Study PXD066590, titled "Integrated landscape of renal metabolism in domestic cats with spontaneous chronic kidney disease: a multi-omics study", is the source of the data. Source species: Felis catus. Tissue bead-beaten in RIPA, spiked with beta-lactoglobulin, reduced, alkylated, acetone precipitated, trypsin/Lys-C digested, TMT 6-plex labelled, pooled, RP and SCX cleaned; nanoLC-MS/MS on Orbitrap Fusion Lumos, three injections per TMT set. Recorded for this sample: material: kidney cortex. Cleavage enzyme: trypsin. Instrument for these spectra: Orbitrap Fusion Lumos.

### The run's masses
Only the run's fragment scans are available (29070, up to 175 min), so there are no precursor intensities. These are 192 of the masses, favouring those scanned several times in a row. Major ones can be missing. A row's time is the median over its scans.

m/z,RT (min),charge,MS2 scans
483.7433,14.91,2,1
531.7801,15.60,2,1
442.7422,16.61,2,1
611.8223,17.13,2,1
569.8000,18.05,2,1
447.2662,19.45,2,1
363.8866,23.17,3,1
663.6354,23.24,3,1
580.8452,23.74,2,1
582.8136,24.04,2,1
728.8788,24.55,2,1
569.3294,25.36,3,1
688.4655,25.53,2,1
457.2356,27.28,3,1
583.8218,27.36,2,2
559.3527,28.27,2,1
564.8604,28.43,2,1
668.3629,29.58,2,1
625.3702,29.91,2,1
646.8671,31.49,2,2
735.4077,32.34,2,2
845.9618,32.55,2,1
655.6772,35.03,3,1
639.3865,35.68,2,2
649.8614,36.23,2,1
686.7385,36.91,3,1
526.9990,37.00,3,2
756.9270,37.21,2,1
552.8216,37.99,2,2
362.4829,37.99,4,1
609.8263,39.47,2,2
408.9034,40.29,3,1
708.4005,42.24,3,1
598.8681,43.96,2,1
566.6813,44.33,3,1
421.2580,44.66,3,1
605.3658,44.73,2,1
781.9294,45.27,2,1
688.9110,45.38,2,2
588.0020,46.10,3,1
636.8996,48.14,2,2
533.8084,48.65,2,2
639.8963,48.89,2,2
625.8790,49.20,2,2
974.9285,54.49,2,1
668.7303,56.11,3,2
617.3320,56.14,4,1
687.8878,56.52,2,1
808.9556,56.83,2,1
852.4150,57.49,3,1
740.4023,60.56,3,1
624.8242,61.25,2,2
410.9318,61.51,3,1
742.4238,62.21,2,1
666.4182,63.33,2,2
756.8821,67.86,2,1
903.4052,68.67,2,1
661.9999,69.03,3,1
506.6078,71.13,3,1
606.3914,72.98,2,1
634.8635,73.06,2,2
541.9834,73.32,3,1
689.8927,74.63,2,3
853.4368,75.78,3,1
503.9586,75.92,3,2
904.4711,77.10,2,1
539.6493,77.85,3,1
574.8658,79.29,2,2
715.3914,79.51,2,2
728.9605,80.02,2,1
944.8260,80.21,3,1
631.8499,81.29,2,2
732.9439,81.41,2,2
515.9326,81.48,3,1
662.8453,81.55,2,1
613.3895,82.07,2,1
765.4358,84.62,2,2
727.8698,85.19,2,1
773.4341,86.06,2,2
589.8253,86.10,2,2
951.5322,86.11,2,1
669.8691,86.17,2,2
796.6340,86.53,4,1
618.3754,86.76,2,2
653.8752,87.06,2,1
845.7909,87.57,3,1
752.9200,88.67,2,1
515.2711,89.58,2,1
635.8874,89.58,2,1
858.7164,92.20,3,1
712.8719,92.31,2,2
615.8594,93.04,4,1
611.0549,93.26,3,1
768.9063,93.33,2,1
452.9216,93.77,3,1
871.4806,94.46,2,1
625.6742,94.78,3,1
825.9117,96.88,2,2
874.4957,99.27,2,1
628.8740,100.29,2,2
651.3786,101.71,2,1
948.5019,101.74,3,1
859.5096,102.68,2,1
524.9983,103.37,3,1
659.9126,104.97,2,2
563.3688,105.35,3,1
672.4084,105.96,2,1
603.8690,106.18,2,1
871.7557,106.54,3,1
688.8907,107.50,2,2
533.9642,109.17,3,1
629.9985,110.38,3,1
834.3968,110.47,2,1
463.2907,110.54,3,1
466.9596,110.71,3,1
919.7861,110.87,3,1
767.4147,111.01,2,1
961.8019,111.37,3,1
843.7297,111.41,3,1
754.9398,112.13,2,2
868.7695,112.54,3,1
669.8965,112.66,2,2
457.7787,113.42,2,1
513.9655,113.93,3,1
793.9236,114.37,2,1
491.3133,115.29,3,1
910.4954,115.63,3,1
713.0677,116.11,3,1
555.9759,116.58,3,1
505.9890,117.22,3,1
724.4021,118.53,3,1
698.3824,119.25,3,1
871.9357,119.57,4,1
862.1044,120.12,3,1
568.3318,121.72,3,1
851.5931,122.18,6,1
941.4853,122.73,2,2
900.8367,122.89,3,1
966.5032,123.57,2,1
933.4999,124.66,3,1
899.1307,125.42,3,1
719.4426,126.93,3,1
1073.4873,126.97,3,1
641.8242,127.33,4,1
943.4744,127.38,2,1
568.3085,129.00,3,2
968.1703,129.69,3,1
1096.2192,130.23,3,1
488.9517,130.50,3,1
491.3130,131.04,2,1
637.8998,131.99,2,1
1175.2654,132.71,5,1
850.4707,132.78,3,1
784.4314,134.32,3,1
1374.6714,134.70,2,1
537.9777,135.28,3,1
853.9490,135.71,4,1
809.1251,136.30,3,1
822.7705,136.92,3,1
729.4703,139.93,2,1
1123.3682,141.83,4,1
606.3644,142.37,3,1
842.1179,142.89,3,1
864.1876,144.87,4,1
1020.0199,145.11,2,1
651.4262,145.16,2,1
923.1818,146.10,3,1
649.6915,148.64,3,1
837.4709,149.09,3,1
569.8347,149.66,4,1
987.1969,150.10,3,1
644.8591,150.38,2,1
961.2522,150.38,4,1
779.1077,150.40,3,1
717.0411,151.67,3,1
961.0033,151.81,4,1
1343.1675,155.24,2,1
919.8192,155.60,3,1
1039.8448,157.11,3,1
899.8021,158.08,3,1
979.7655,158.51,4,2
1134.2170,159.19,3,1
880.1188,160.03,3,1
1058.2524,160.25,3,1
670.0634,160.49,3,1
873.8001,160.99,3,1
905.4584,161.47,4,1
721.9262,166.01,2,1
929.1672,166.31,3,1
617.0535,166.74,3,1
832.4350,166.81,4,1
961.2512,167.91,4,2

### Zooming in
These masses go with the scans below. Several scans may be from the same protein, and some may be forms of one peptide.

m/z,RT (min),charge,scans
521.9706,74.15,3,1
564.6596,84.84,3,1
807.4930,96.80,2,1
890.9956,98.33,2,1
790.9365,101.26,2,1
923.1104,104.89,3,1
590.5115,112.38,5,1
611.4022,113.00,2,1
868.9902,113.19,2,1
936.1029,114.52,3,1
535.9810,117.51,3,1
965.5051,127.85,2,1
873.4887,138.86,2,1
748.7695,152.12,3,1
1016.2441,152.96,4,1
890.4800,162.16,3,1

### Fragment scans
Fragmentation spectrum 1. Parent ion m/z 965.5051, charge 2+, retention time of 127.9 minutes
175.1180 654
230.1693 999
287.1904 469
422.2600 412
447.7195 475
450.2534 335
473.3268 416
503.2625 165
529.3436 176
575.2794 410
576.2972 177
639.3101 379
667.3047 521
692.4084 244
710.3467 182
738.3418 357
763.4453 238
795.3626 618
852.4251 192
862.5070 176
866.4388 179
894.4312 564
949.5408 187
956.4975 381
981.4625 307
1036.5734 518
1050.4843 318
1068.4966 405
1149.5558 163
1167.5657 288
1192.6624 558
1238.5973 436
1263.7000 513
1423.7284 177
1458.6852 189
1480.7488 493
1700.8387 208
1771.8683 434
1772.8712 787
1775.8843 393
Proposed sequence: [+229.1629]-GYGC[+57.0215]AGVSSVAYGLLAR, confident
From: Glutaryl-CoA dehydrogenase, mitochondrial (GCDH, A0ABI8ART4)
Interpreted peaks: 175.1180 y1, 230.1693 whole tag, 287.1904 b1, 422.2600 a2, 450.2534 b2, 529.3436 y5, 639.3101 a4, 667.3047 b4, 692.4084 y6, 710.3467 a5, 738.3418 b5, 763.4453 y7, 795.3626 b6, 862.5070 y8, 866.4388 a7, 894.4312 b7, 949.5408 y9, 956.4975 parent-H2O++, 981.4625 b8, 1036.5734 y10, 1050.4843 b9-H2O, 1068.4966 b9, 1149.5558 b10-H2O, 1167.5657 b10, 1192.6624 y12, 1238.5973 b11, 1263.7000 y13, 1423.7284 y14, 1458.6852 b13, 1480.7488 y15

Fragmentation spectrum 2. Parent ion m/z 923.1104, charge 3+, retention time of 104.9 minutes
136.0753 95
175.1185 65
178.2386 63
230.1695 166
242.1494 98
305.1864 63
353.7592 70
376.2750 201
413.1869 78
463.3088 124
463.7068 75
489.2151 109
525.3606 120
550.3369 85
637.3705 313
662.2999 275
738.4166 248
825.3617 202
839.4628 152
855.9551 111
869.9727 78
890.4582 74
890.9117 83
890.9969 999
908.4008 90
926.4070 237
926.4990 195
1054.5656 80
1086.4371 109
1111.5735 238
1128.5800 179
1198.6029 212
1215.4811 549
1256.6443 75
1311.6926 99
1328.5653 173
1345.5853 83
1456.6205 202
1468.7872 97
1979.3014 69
Proposed sequence: [+229.1629]-DEGMYTC[+57.0215]ELQLSGQSTTSSSK[+229.1629], confident
From: Thy-1 membrane glycoprotein (THY1, A0ABI7YUA5)
Interpreted peaks: 136.0753 immonium Y, 230.1695 whole tag, 242.1494 int. LQ, 376.2750 y1, 463.3088 y2, 550.3369 y3, 637.3705 y4, 662.2999 b4, 738.4166 y5, 825.3617 b5, 839.4628 y6, 908.4008 b6-H2O, 926.4070 b6, 926.4990 y7, 1086.4371 b7, 1111.5735 y9, 1198.6029 y10, 1215.4811 b8, 1311.6926 y11, 1328.5653 b9, 1456.6205 b10

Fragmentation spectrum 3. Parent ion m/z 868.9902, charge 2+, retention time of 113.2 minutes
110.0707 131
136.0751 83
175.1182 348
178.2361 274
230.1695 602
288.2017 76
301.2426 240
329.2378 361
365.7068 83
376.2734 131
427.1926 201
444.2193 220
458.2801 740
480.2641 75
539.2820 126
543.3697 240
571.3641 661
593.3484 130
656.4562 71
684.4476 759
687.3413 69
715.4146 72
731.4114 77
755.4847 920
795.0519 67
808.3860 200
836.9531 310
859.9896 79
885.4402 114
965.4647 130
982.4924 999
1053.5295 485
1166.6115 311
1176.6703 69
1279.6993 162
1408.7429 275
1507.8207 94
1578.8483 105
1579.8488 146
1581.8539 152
Proposed sequence: [+229.1629]-VEILAPPTGSVPGDR, confident
From: tRNA-binding domain-containing protein (AIMP1, A0ABI7ZJ97)
Interpreted peaks: 175.1182 y1, 230.1695 whole tag, 301.2426 a1, 329.2378 b1, 427.1926 y4-NH3, 444.2193 y4, 458.2801 b2, 539.2820 int. PPTGSV, 543.3697 a3, 571.3641 b3, 656.4562 a4, 684.4476 b4, 687.3413 y7, 755.4847 b5, 859.9896 parent-H2O++, 885.4402 y9, 965.4647 y10-NH3, 982.4924 y10, 1053.5295 y11, 1166.6115 y12, 1176.6703 b10-H2O, 1279.6993 y13, 1408.7429 y14

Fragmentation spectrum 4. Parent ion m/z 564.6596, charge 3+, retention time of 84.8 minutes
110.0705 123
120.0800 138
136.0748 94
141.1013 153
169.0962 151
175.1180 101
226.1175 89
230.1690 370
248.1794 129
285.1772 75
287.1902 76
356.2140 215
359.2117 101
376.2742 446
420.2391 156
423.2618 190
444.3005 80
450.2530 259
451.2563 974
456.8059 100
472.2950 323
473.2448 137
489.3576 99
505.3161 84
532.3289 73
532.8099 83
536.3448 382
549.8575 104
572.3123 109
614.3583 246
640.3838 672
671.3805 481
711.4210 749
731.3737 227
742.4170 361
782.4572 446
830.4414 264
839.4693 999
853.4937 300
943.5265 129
Proposed sequence: [+229.1629]-ELPAAAAPAGPASLAR, confident
From: 6-phosphogluconolactonase (PGLS, A0ABI8AAY0)
Interpreted peaks: 141.1013 int. PA-CO, 169.0962 int. PA, 175.1180 y1, 226.1175 int. PAG, 230.1690 whole tag, 359.2117 b1, 420.2391 y9++, 444.3005 a2, 472.2950 b2, 614.3583 y6, 640.3838 b4, 671.3805 y7, 711.4210 b5, 742.4170 y8, 782.4572 b6, 839.4693 y9, 853.4937 b7

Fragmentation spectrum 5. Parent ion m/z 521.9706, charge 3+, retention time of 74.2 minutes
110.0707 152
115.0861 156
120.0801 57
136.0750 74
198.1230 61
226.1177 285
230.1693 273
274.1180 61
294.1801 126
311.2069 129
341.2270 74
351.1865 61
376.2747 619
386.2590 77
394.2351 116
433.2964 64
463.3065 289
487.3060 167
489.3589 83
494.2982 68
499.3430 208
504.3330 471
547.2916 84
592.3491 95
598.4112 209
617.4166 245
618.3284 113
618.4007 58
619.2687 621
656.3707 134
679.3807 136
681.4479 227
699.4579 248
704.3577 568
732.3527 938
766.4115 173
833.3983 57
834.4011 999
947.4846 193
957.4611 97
Proposed sequence: [+229.1629]-ESTATDILQK[+229.1629], confident
From: J domain-containing protein (DNAJC11, A0ABI8A345)
Interpreted peaks: 230.1693 whole tag, 376.2747 y1, 487.3060 y2-NH3, 504.3330 y2, 547.2916 b3, 617.4166 y3, 618.3284 b4, 834.4011 b6, 947.4846 b7

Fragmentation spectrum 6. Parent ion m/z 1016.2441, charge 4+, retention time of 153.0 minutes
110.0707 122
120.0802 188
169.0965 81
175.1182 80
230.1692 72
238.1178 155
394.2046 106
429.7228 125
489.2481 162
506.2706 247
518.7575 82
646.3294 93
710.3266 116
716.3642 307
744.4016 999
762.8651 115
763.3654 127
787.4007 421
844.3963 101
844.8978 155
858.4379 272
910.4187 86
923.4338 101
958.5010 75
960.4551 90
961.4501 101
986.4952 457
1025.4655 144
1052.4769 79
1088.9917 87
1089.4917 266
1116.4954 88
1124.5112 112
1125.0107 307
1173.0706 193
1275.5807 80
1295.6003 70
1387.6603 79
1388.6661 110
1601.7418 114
Proposed sequence: [+229.1629]-EIEDAAQFATADPEPPLEELGYHIYSSDPPFEVR, possible
From: Pyruvate dehydrogenase E1 component subunit alpha (PDHA1, A0ABI7VXP2), if the peptide is right
Interpreted peaks: 110.0707 immonium H, 120.0802 immonium F, 175.1182 y1, 230.1692 whole tag, 716.3642 b4, 744.4016 y6, 787.4007 b5, 858.4379 b6, 958.5010 a7, 986.4952 b7, 1173.0706 y20++

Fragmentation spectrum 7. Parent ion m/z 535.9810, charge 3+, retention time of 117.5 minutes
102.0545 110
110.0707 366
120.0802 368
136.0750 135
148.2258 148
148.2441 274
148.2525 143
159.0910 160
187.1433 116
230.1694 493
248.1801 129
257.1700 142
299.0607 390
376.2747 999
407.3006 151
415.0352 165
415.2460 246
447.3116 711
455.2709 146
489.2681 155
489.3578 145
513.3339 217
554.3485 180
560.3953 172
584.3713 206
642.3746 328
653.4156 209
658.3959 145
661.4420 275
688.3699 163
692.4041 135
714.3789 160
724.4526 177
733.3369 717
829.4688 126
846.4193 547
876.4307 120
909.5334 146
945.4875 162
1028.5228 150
Proposed sequence: [+229.1629]-MQEDLVTLAK[+229.1629], confident
From: VWFA domain-containing protein (CACNA2D1, A0ABI7YA92)
Interpreted peaks: 102.0545 immonium E, 230.1694 whole tag, 376.2747 y1, 447.3116 y2, 489.2681 b2, 560.3953 y3, 661.4420 y4, 733.3369 b4, 846.4193 b5, 945.4875 b6, 1028.5228 b7-H2O

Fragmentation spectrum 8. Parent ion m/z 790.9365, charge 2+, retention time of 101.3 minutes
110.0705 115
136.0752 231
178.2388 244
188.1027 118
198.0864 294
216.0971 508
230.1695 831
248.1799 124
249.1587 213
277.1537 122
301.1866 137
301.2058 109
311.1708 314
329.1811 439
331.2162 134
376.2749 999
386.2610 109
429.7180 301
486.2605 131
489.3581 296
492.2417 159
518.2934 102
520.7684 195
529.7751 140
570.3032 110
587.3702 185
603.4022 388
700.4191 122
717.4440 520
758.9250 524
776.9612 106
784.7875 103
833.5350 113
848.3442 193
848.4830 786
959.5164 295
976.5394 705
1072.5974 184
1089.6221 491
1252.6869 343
Proposed sequence: NTLYLQMNNLK[+229.1629], confident
From: IgH variable region (A0A291NGY5)
Interpreted peaks: 136.0752 immonium Y, 188.1027 a2, 198.0864 b2-H2O, 216.0971 b2, 230.1695 whole tag, 249.1587 int. LY-CO, 277.1537 int. LY, 301.1866 a3, 311.1708 b3-H2O, 329.1811 b3, 376.2749 y1, 489.3581 y2, 492.2417 b4, 518.2934 int. LYLQ, 603.4022 y3, 700.4191 y4-NH3, 717.4440 y4, 848.4830 y5, 959.5164 y6-NH3, 976.5394 y6, 1072.5974 y7-NH3, 1089.6221 y7, 1252.6869 y8

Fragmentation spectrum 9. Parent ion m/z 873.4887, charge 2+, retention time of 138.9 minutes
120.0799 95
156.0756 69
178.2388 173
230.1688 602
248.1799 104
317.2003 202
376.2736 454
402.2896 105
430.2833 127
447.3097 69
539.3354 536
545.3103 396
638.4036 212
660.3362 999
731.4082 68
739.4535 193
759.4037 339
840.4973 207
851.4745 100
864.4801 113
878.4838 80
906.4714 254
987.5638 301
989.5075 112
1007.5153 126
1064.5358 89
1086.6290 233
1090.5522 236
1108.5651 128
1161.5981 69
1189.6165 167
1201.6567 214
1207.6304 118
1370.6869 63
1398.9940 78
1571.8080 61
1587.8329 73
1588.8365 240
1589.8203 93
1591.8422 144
Proposed sequence: [+229.1629]-SLDDVFTTVYK[+229.1629], confident
From: Cytochrome b5 heme-binding domain-containing protein (NENF, A0ABI7W6X1)
Interpreted peaks: 120.0799 immonium F, 230.1688 whole tag, 317.2003 b1, 376.2736 y1, 402.2896 a2, 430.2833 b2, 539.3354 y2, 545.3103 b3, 638.4036 y3, 660.3362 b4, 731.4082 a5, 739.4535 y4, 759.4037 b5, 840.4973 y5, 864.4801 parent-H2O++, 906.4714 b6, 987.5638 y6, 989.5075 b7-H2O, 1007.5153 b7, 1086.6290 y7, 1090.5522 b8-H2O, 1108.5651 b8, 1189.6165 b9-H2O, 1201.6567 y8, 1207.6304 b9, 1370.6869 b10

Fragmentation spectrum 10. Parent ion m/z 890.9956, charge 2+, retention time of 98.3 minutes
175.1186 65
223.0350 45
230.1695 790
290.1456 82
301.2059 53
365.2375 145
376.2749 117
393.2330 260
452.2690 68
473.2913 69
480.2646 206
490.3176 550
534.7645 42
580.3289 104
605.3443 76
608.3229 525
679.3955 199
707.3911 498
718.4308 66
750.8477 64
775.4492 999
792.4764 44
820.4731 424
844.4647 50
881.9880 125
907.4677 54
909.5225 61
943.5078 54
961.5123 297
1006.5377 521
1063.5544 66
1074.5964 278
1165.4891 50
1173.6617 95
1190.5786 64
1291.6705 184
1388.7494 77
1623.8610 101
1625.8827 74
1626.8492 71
Proposed sequence: [+229.1629]-YSQVLADGLDNK[+229.1629], confident
From: Small ribosomal subunit protein uS13 (A0ABI7VRD2)
Interpreted peaks: 230.1695 whole tag, 365.2375 a1, 376.2749 y1, 393.2330 b1, 452.2690 a2, 473.2913 y2-NH3, 480.2646 b2, 490.3176 y2, 580.3289 a3, 605.3443 y3, 608.3229 b3, 679.3955 a4, 707.3911 b4, 718.4308 y4, 775.4492 y5, 792.4764 a5, 820.4731 b5, 881.9880 parent-H2O++, 943.5078 y7-H2O, 961.5123 y7, 1006.5377 b7, 1063.5544 b8, 1074.5964 y8, 1173.6617 y9, 1291.6705 b10, 1388.7494 y11

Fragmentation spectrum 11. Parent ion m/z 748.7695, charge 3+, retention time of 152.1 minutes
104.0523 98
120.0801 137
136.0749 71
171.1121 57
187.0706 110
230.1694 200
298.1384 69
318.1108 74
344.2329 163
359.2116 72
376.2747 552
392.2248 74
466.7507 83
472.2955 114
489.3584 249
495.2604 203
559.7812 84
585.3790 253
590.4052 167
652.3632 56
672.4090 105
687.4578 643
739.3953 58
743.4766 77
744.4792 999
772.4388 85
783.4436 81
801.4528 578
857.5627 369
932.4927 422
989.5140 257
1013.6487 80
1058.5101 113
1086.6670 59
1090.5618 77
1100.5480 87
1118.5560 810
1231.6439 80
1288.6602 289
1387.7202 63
Proposed sequence: [+229.1629]-EIISEMGELGVLGPTIK[+229.1629], confident
From: Glutaryl-CoA dehydrogenase, mitochondrial (GCDH, A0ABI8ART4)
Interpreted peaks: 104.0523 immonium M, 171.1121 int. LG, 187.0706 int. GE, 230.1694 whole tag, 318.1108 int. EMG, 344.2329 y4++, 359.2116 b1, 376.2747 y1, 472.2955 b2, 489.3584 y2, 585.3790 b3, 590.4052 y3, 672.4090 b4, 687.4578 y4, 744.4792 y5, 783.4436 b5-H2O, 801.4528 b5, 857.5627 y6, 932.4927 b6, 989.5140 b7, 1013.6487 y8, 1090.5618 a8, 1100.5480 b8-H2O, 1118.5560 b8, 1231.6439 b9, 1288.6602 b10, 1387.7202 b11

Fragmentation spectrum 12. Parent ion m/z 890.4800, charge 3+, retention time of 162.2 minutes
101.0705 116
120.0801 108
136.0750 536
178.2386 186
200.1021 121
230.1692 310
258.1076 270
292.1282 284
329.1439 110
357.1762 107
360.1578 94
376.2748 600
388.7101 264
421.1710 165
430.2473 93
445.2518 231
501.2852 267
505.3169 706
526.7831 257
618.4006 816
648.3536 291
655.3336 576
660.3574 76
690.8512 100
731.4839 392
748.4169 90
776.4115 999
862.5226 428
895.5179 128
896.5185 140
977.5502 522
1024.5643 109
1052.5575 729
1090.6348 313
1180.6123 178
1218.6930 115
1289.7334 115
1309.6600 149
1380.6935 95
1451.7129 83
Proposed sequence: [+229.1629]-AEAFQLYQEAAQLDMLLEK[+229.1629], confident
From: Flotillin (FLOT1, A0ABI8A189)
Interpreted peaks: 101.0705 immonium Q, 120.0801 immonium F, 136.0750 immonium Y, 200.1021 int. AQ, 230.1692 whole tag, 258.1076 int. QE, 292.1282 int. YQ, 329.1439 int. QEA, 357.1762 int. QLD, 360.1578 int. LDM, 376.2748 y1, 421.1710 int. YQE, 430.2473 b2, 501.2852 b3, 505.3169 y2, 618.4006 y3, 648.3536 b4, 731.4839 y4, 748.4169 a5, 776.4115 b5, 862.5226 y5, 977.5502 y6, 1024.5643 a7, 1052.5575 b7, 1090.6348 y7, 1180.6123 b8, 1218.6930 y8, 1289.7334 y9, 1309.6600 b9, 1380.6935 b10

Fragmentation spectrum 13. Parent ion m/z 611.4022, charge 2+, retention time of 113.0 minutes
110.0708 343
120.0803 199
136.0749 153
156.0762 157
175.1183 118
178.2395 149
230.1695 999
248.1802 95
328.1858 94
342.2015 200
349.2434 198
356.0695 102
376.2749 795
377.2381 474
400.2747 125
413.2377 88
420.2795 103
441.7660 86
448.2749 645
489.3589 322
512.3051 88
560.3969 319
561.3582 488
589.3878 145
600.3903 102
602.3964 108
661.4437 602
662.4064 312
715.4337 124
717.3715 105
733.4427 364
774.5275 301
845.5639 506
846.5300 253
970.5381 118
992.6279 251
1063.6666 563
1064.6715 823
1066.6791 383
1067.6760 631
Proposed sequence: [+229.1629]-FAITAIK[+229.1629], confident
From: Small ribosomal subunit protein uS13 (A0ABI7VRD2)
Interpreted peaks: 120.0803 immonium F, 230.1695 whole tag, 349.2434 a1, 376.2749 y1, 377.2381 b1, 420.2795 a2, 448.2749 b2, 489.3589 y2, 560.3969 y3, 561.3582 b3, 602.3964 parent-H2O++, 661.4437 y4, 662.4064 b4, 715.4337 b5-H2O, 733.4427 b5, 774.5275 y5, 845.5639 y6, 846.5300 b6

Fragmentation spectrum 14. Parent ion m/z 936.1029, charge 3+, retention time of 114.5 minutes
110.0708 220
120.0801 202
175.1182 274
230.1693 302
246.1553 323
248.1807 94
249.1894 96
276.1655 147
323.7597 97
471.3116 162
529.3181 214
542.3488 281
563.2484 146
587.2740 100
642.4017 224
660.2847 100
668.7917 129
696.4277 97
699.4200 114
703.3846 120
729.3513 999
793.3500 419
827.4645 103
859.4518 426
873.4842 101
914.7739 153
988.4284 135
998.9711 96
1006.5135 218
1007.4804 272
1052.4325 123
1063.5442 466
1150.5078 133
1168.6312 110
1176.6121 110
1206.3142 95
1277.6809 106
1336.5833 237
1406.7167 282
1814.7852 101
Proposed sequence: [+229.1629]-GELLGC[+57.0215]FGLTEPNHGSDPGSM[+15.9949]ETR, confident
From: Glutaryl-CoA dehydrogenase, mitochondrial (GCDH, A0ABI8ART4)
Interpreted peaks: 110.0708 immonium H, 120.0801 immonium F, 175.1182 y1, 230.1693 whole tag, 276.1655 y2, 529.3181 b3, 642.4017 b4, 699.4200 b5, 729.3513 y7-CH4SO, 793.3500 y7, 859.4518 b6, 914.7739 parent-CH4SO+++, 988.4284 y10-CH4SO, 998.9711 b17-NH3++, 1006.5135 b7, 1007.4804 b17++, 1052.4325 y10, 1063.5442 b8, 1176.6121 b9, 1277.6809 b10, 1336.5833 y13-CH4SO, 1406.7167 b11

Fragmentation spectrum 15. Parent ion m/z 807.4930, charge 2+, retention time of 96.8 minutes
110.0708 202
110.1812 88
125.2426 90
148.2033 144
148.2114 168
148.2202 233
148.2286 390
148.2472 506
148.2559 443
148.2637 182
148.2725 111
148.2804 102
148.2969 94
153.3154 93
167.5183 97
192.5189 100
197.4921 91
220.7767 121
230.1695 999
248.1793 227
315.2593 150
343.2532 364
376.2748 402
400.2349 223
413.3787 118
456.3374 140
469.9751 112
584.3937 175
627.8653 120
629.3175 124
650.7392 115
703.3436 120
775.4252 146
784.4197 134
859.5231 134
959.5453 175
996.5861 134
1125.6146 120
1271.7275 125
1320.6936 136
Proposed sequence: [+229.1629]-LLQAGFHELK[+229.1629], confident
From: Aspartyl aminopeptidase (DNPEP, A0ABI7XXC0)
Interpreted peaks: 110.0708 immonium H, 230.1695 whole tag, 315.2593 a1, 343.2532 b1, 376.2748 y1, 456.3374 b2, 584.3937 b3, 859.5231 b6, 959.5453 y6, 996.5861 b7, 1125.6146 b8, 1271.7275 y9

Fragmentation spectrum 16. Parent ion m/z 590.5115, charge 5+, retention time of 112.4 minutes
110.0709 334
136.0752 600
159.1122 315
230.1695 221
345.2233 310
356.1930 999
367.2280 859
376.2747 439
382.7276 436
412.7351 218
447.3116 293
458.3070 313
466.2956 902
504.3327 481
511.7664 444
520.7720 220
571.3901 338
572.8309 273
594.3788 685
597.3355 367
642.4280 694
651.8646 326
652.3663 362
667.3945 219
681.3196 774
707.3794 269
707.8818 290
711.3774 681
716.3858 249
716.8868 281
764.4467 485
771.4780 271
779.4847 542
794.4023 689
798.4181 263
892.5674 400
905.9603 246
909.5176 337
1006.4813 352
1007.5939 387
Proposed sequence: [+229.1629]-HVMNLESVNTYEGTHDIHALILGR, confident
From: Glutaryl-CoA dehydrogenase, mitochondrial (GCDH, A0ABI8ART4)
Interpreted peaks: 110.0709 immonium H, 136.0752 immonium Y, 230.1695 whole tag, 345.2233 y3, 356.1930 b4++, 367.2280 b1, 412.7351 b5++, 458.3070 y4, 466.2956 b2, 511.7664 b7-H2O++, 520.7720 b7++, 571.3901 y5, 572.8309 y10++, 597.3355 b3, 642.4280 y6, 651.8646 y12++, 652.3663 y12++ iso1, 707.3794 y13-H2O++, 707.8818 y13-H2O++ iso1, 711.3774 b4, 716.3858 y13++, 716.8868 y13++ iso1, 779.4847 y7, 892.5674 y8, 1007.5939 y9

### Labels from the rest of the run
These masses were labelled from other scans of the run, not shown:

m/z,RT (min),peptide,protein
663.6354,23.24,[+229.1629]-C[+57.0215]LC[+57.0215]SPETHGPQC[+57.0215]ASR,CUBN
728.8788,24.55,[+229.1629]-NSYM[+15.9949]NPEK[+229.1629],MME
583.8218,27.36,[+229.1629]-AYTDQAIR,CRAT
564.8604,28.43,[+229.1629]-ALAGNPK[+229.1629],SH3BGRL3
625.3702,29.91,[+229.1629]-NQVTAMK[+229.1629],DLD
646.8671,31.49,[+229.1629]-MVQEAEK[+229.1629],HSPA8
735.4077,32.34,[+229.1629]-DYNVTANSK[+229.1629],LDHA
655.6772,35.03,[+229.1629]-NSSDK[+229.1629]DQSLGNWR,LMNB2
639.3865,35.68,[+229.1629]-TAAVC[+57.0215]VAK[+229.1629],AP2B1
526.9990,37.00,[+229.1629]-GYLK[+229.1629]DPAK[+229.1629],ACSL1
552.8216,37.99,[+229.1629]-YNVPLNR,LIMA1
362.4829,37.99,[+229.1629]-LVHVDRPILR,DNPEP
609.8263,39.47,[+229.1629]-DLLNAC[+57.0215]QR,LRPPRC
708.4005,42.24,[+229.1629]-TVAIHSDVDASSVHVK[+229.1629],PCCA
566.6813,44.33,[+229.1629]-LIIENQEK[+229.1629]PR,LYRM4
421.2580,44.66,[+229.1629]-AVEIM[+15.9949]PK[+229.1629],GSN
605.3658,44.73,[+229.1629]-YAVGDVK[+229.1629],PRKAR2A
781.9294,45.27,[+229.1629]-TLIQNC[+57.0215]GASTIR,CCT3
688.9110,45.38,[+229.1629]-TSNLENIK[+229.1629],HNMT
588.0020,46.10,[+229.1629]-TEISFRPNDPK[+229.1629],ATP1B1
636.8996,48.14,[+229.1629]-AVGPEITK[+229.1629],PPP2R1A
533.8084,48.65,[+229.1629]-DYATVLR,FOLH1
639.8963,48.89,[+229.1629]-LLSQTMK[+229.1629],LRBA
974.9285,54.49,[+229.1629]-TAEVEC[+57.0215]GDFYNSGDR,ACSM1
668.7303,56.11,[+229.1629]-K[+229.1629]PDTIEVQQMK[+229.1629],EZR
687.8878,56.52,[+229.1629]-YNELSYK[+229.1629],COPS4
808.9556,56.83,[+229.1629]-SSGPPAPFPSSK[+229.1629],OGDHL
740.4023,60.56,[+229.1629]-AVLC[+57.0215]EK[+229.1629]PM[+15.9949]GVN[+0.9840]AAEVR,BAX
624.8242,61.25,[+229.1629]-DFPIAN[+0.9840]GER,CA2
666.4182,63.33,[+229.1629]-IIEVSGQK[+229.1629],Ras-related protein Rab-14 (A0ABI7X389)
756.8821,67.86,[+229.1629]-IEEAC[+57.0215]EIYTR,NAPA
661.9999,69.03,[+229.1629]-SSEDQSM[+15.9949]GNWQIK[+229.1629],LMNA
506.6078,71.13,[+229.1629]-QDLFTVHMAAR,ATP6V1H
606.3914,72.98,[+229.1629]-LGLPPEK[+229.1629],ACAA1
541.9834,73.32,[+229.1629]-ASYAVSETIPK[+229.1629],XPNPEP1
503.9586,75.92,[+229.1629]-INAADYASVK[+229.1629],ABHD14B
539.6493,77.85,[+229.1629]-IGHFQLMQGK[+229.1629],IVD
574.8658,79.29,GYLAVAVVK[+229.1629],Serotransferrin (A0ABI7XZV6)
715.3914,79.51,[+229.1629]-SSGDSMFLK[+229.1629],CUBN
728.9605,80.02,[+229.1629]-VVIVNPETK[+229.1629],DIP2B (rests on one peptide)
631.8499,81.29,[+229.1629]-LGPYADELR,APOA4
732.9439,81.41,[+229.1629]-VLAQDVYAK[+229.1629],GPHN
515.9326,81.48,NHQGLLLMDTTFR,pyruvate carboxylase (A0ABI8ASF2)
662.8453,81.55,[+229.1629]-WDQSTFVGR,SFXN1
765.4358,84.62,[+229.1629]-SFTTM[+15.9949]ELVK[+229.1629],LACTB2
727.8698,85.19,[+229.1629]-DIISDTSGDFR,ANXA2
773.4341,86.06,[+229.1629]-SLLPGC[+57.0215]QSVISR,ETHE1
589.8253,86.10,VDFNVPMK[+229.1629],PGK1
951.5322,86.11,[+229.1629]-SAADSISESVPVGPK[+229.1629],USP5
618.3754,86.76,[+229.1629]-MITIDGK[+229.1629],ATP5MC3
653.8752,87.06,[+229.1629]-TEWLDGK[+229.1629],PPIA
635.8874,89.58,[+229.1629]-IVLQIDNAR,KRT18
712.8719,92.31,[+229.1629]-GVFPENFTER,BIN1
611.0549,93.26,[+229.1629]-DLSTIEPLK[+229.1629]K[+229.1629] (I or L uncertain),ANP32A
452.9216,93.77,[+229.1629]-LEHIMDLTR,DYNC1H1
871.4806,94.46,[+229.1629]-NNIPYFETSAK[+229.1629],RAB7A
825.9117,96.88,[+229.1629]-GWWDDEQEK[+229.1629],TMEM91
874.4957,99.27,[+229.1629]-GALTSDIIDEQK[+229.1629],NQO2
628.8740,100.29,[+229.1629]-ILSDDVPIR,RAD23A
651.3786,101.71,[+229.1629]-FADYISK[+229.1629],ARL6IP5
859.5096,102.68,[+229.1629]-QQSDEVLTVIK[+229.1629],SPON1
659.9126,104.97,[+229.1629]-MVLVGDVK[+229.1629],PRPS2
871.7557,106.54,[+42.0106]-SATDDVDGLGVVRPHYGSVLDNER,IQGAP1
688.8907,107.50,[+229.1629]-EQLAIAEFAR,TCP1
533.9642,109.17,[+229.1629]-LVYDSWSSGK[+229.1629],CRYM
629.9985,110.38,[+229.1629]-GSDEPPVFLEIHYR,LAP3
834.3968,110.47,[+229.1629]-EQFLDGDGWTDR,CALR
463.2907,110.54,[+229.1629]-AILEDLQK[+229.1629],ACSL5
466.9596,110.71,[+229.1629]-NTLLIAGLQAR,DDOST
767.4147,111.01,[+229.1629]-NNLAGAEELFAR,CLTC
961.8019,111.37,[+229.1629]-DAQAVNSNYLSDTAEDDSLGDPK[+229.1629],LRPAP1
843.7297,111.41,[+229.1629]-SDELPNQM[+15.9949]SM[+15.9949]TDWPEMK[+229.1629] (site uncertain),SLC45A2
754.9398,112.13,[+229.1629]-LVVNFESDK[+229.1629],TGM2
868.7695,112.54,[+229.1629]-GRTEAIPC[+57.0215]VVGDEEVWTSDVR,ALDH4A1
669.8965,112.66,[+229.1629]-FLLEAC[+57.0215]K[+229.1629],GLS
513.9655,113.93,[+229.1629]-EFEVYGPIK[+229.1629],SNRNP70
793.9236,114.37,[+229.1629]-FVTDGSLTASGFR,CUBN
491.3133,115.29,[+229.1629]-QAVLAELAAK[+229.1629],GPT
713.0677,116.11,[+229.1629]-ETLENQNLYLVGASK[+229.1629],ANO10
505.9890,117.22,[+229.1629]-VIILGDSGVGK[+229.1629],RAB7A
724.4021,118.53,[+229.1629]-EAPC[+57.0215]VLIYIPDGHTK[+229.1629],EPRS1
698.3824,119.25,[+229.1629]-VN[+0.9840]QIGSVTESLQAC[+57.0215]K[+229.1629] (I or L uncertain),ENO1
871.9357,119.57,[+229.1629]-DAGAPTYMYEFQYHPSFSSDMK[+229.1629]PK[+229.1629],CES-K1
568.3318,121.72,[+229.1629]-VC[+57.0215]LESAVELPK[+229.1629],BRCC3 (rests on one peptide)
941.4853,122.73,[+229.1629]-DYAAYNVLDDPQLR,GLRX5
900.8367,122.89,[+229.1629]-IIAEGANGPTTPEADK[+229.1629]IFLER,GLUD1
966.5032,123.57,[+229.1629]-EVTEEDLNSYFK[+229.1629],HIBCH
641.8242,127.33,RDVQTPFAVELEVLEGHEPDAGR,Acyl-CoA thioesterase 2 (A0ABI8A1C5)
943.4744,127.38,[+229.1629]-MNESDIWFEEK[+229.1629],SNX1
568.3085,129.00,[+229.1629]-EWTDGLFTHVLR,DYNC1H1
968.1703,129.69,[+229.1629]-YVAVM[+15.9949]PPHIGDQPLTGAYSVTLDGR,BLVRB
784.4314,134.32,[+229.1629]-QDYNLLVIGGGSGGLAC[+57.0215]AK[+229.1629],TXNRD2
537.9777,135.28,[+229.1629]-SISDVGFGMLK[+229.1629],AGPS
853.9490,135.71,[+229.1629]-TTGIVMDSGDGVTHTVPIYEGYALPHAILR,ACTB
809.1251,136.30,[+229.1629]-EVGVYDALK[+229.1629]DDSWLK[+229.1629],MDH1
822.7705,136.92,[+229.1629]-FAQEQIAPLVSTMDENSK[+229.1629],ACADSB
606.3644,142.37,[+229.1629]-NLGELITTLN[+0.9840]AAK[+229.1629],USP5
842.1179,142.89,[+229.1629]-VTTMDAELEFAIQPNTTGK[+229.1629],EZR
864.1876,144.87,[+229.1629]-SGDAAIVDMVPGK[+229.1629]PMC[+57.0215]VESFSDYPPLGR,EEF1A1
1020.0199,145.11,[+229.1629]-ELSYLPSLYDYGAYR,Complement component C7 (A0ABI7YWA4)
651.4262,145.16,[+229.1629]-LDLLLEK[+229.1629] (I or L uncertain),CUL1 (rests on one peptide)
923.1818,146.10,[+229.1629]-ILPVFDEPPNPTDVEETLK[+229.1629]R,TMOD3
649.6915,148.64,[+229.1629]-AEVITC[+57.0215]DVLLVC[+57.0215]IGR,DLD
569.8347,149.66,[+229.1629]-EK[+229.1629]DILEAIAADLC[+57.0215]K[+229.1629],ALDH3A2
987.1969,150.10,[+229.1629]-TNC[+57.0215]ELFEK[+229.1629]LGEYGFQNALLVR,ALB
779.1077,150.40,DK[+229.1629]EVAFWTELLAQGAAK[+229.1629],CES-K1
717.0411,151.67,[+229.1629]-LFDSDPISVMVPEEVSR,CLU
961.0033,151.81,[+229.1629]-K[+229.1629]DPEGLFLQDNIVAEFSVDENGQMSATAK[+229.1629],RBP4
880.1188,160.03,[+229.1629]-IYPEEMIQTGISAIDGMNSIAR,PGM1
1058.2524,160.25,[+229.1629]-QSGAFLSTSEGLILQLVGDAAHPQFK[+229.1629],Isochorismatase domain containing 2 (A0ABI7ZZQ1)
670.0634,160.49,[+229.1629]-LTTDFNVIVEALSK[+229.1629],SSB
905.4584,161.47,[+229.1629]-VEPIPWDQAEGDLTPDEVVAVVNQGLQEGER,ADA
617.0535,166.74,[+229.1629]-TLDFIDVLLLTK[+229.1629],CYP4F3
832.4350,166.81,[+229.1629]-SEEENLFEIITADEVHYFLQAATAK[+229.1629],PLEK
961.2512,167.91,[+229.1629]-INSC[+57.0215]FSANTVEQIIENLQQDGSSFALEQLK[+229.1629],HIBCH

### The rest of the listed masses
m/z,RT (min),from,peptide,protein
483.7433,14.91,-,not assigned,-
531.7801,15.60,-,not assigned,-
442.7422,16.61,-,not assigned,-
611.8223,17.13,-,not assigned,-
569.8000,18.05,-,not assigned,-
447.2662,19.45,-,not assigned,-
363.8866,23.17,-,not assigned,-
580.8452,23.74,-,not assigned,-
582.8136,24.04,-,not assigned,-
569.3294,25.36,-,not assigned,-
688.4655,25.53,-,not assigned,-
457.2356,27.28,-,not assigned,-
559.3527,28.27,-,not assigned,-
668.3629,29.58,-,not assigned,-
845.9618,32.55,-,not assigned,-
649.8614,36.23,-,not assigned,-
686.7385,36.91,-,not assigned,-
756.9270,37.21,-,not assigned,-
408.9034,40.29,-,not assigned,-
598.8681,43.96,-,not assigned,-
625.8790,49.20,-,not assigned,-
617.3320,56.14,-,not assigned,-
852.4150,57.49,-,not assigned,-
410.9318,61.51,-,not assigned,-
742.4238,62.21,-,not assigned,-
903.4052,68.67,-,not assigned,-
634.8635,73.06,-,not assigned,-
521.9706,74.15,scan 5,[+229.1629]-ESTATDILQK[+229.1629],DNAJC11
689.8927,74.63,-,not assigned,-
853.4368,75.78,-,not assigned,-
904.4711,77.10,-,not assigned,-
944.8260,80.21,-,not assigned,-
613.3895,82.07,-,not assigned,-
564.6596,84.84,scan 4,[+229.1629]-ELPAAAAPAGPASLAR,PGLS
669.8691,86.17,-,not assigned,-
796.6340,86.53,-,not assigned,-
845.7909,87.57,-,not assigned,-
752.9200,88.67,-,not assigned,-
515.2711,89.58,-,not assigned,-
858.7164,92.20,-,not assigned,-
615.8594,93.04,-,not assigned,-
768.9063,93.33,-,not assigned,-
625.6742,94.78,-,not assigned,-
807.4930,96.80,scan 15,[+229.1629]-LLQAGFHELK[+229.1629],DNPEP
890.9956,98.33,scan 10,[+229.1629]-YSQVLADGLDNK[+229.1629],Small ribosomal subunit protein uS13 (A0ABI7VRD2)
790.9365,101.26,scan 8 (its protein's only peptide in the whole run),NTLYLQMNNLK[+229.1629],IgH variable region (A0A291NGY5) (rests on one peptide)
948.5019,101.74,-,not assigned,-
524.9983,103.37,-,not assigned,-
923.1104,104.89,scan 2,[+229.1629]-DEGMYTC[+57.0215]ELQLSGQSTTSSSK[+229.1629],THY1
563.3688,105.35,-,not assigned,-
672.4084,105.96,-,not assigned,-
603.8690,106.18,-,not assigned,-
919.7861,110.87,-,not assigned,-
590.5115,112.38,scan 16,[+229.1629]-HVMNLESVNTYEGTHDIHALILGR,GCDH
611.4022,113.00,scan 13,[+229.1629]-FAITAIK[+229.1629],Small ribosomal subunit protein uS13 (A0ABI7VRD2)
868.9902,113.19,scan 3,[+229.1629]-VEILAPPTGSVPGDR,AIMP1
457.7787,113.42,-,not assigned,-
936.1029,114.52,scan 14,[+229.1629]-GELLGC[+57.0215]FGLTEPNHGSDPGSM[+15.9949]ETR,GCDH
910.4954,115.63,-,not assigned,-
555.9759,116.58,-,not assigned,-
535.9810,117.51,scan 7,[+229.1629]-MQEDLVTLAK[+229.1629],CACNA2D1
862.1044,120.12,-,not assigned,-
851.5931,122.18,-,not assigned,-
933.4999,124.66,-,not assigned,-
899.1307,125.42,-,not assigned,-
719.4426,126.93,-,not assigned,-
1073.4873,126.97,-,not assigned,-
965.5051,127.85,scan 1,[+229.1629]-GYGC[+57.0215]AGVSSVAYGLLAR,GCDH
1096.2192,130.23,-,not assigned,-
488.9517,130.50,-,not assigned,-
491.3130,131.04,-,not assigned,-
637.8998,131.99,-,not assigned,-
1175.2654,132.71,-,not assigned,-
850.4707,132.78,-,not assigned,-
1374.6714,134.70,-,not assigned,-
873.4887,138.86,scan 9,[+229.1629]-SLDDVFTTVYK[+229.1629],NENF
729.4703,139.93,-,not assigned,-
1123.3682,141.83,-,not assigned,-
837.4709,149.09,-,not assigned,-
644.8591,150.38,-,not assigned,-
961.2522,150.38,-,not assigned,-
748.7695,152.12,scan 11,[+229.1629]-EIISEMGELGVLGPTIK[+229.1629],GCDH
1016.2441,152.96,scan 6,[+229.1629]-EIEDAAQFATADPEPPLEELGYHIYSSDPPFEVR (uncertain),"PDHA1, if the peptide is right"
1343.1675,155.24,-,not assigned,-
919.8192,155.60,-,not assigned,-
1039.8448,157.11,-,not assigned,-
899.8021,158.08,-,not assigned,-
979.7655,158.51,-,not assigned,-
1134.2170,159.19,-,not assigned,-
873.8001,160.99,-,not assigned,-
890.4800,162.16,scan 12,[+229.1629]-AEAFQLYQEAAQLDMLLEK[+229.1629],FLOT1
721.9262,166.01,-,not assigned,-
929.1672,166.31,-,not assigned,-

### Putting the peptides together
- Scans 1, 11, 14 and 16: 4 peptides of Glutaryl-CoA dehydrogenase, mitochondrial (GCDH, A0ABI8ART4). These scans cover residues 95-128, 171-194 and 403-426 of its 438 residues.
- Scans 10 and 13: 2 peptides of Small ribosomal subunit protein uS13 (A0ABI7VRD2). These scans cover residues 28-34 and 95-106 of its 138 residues.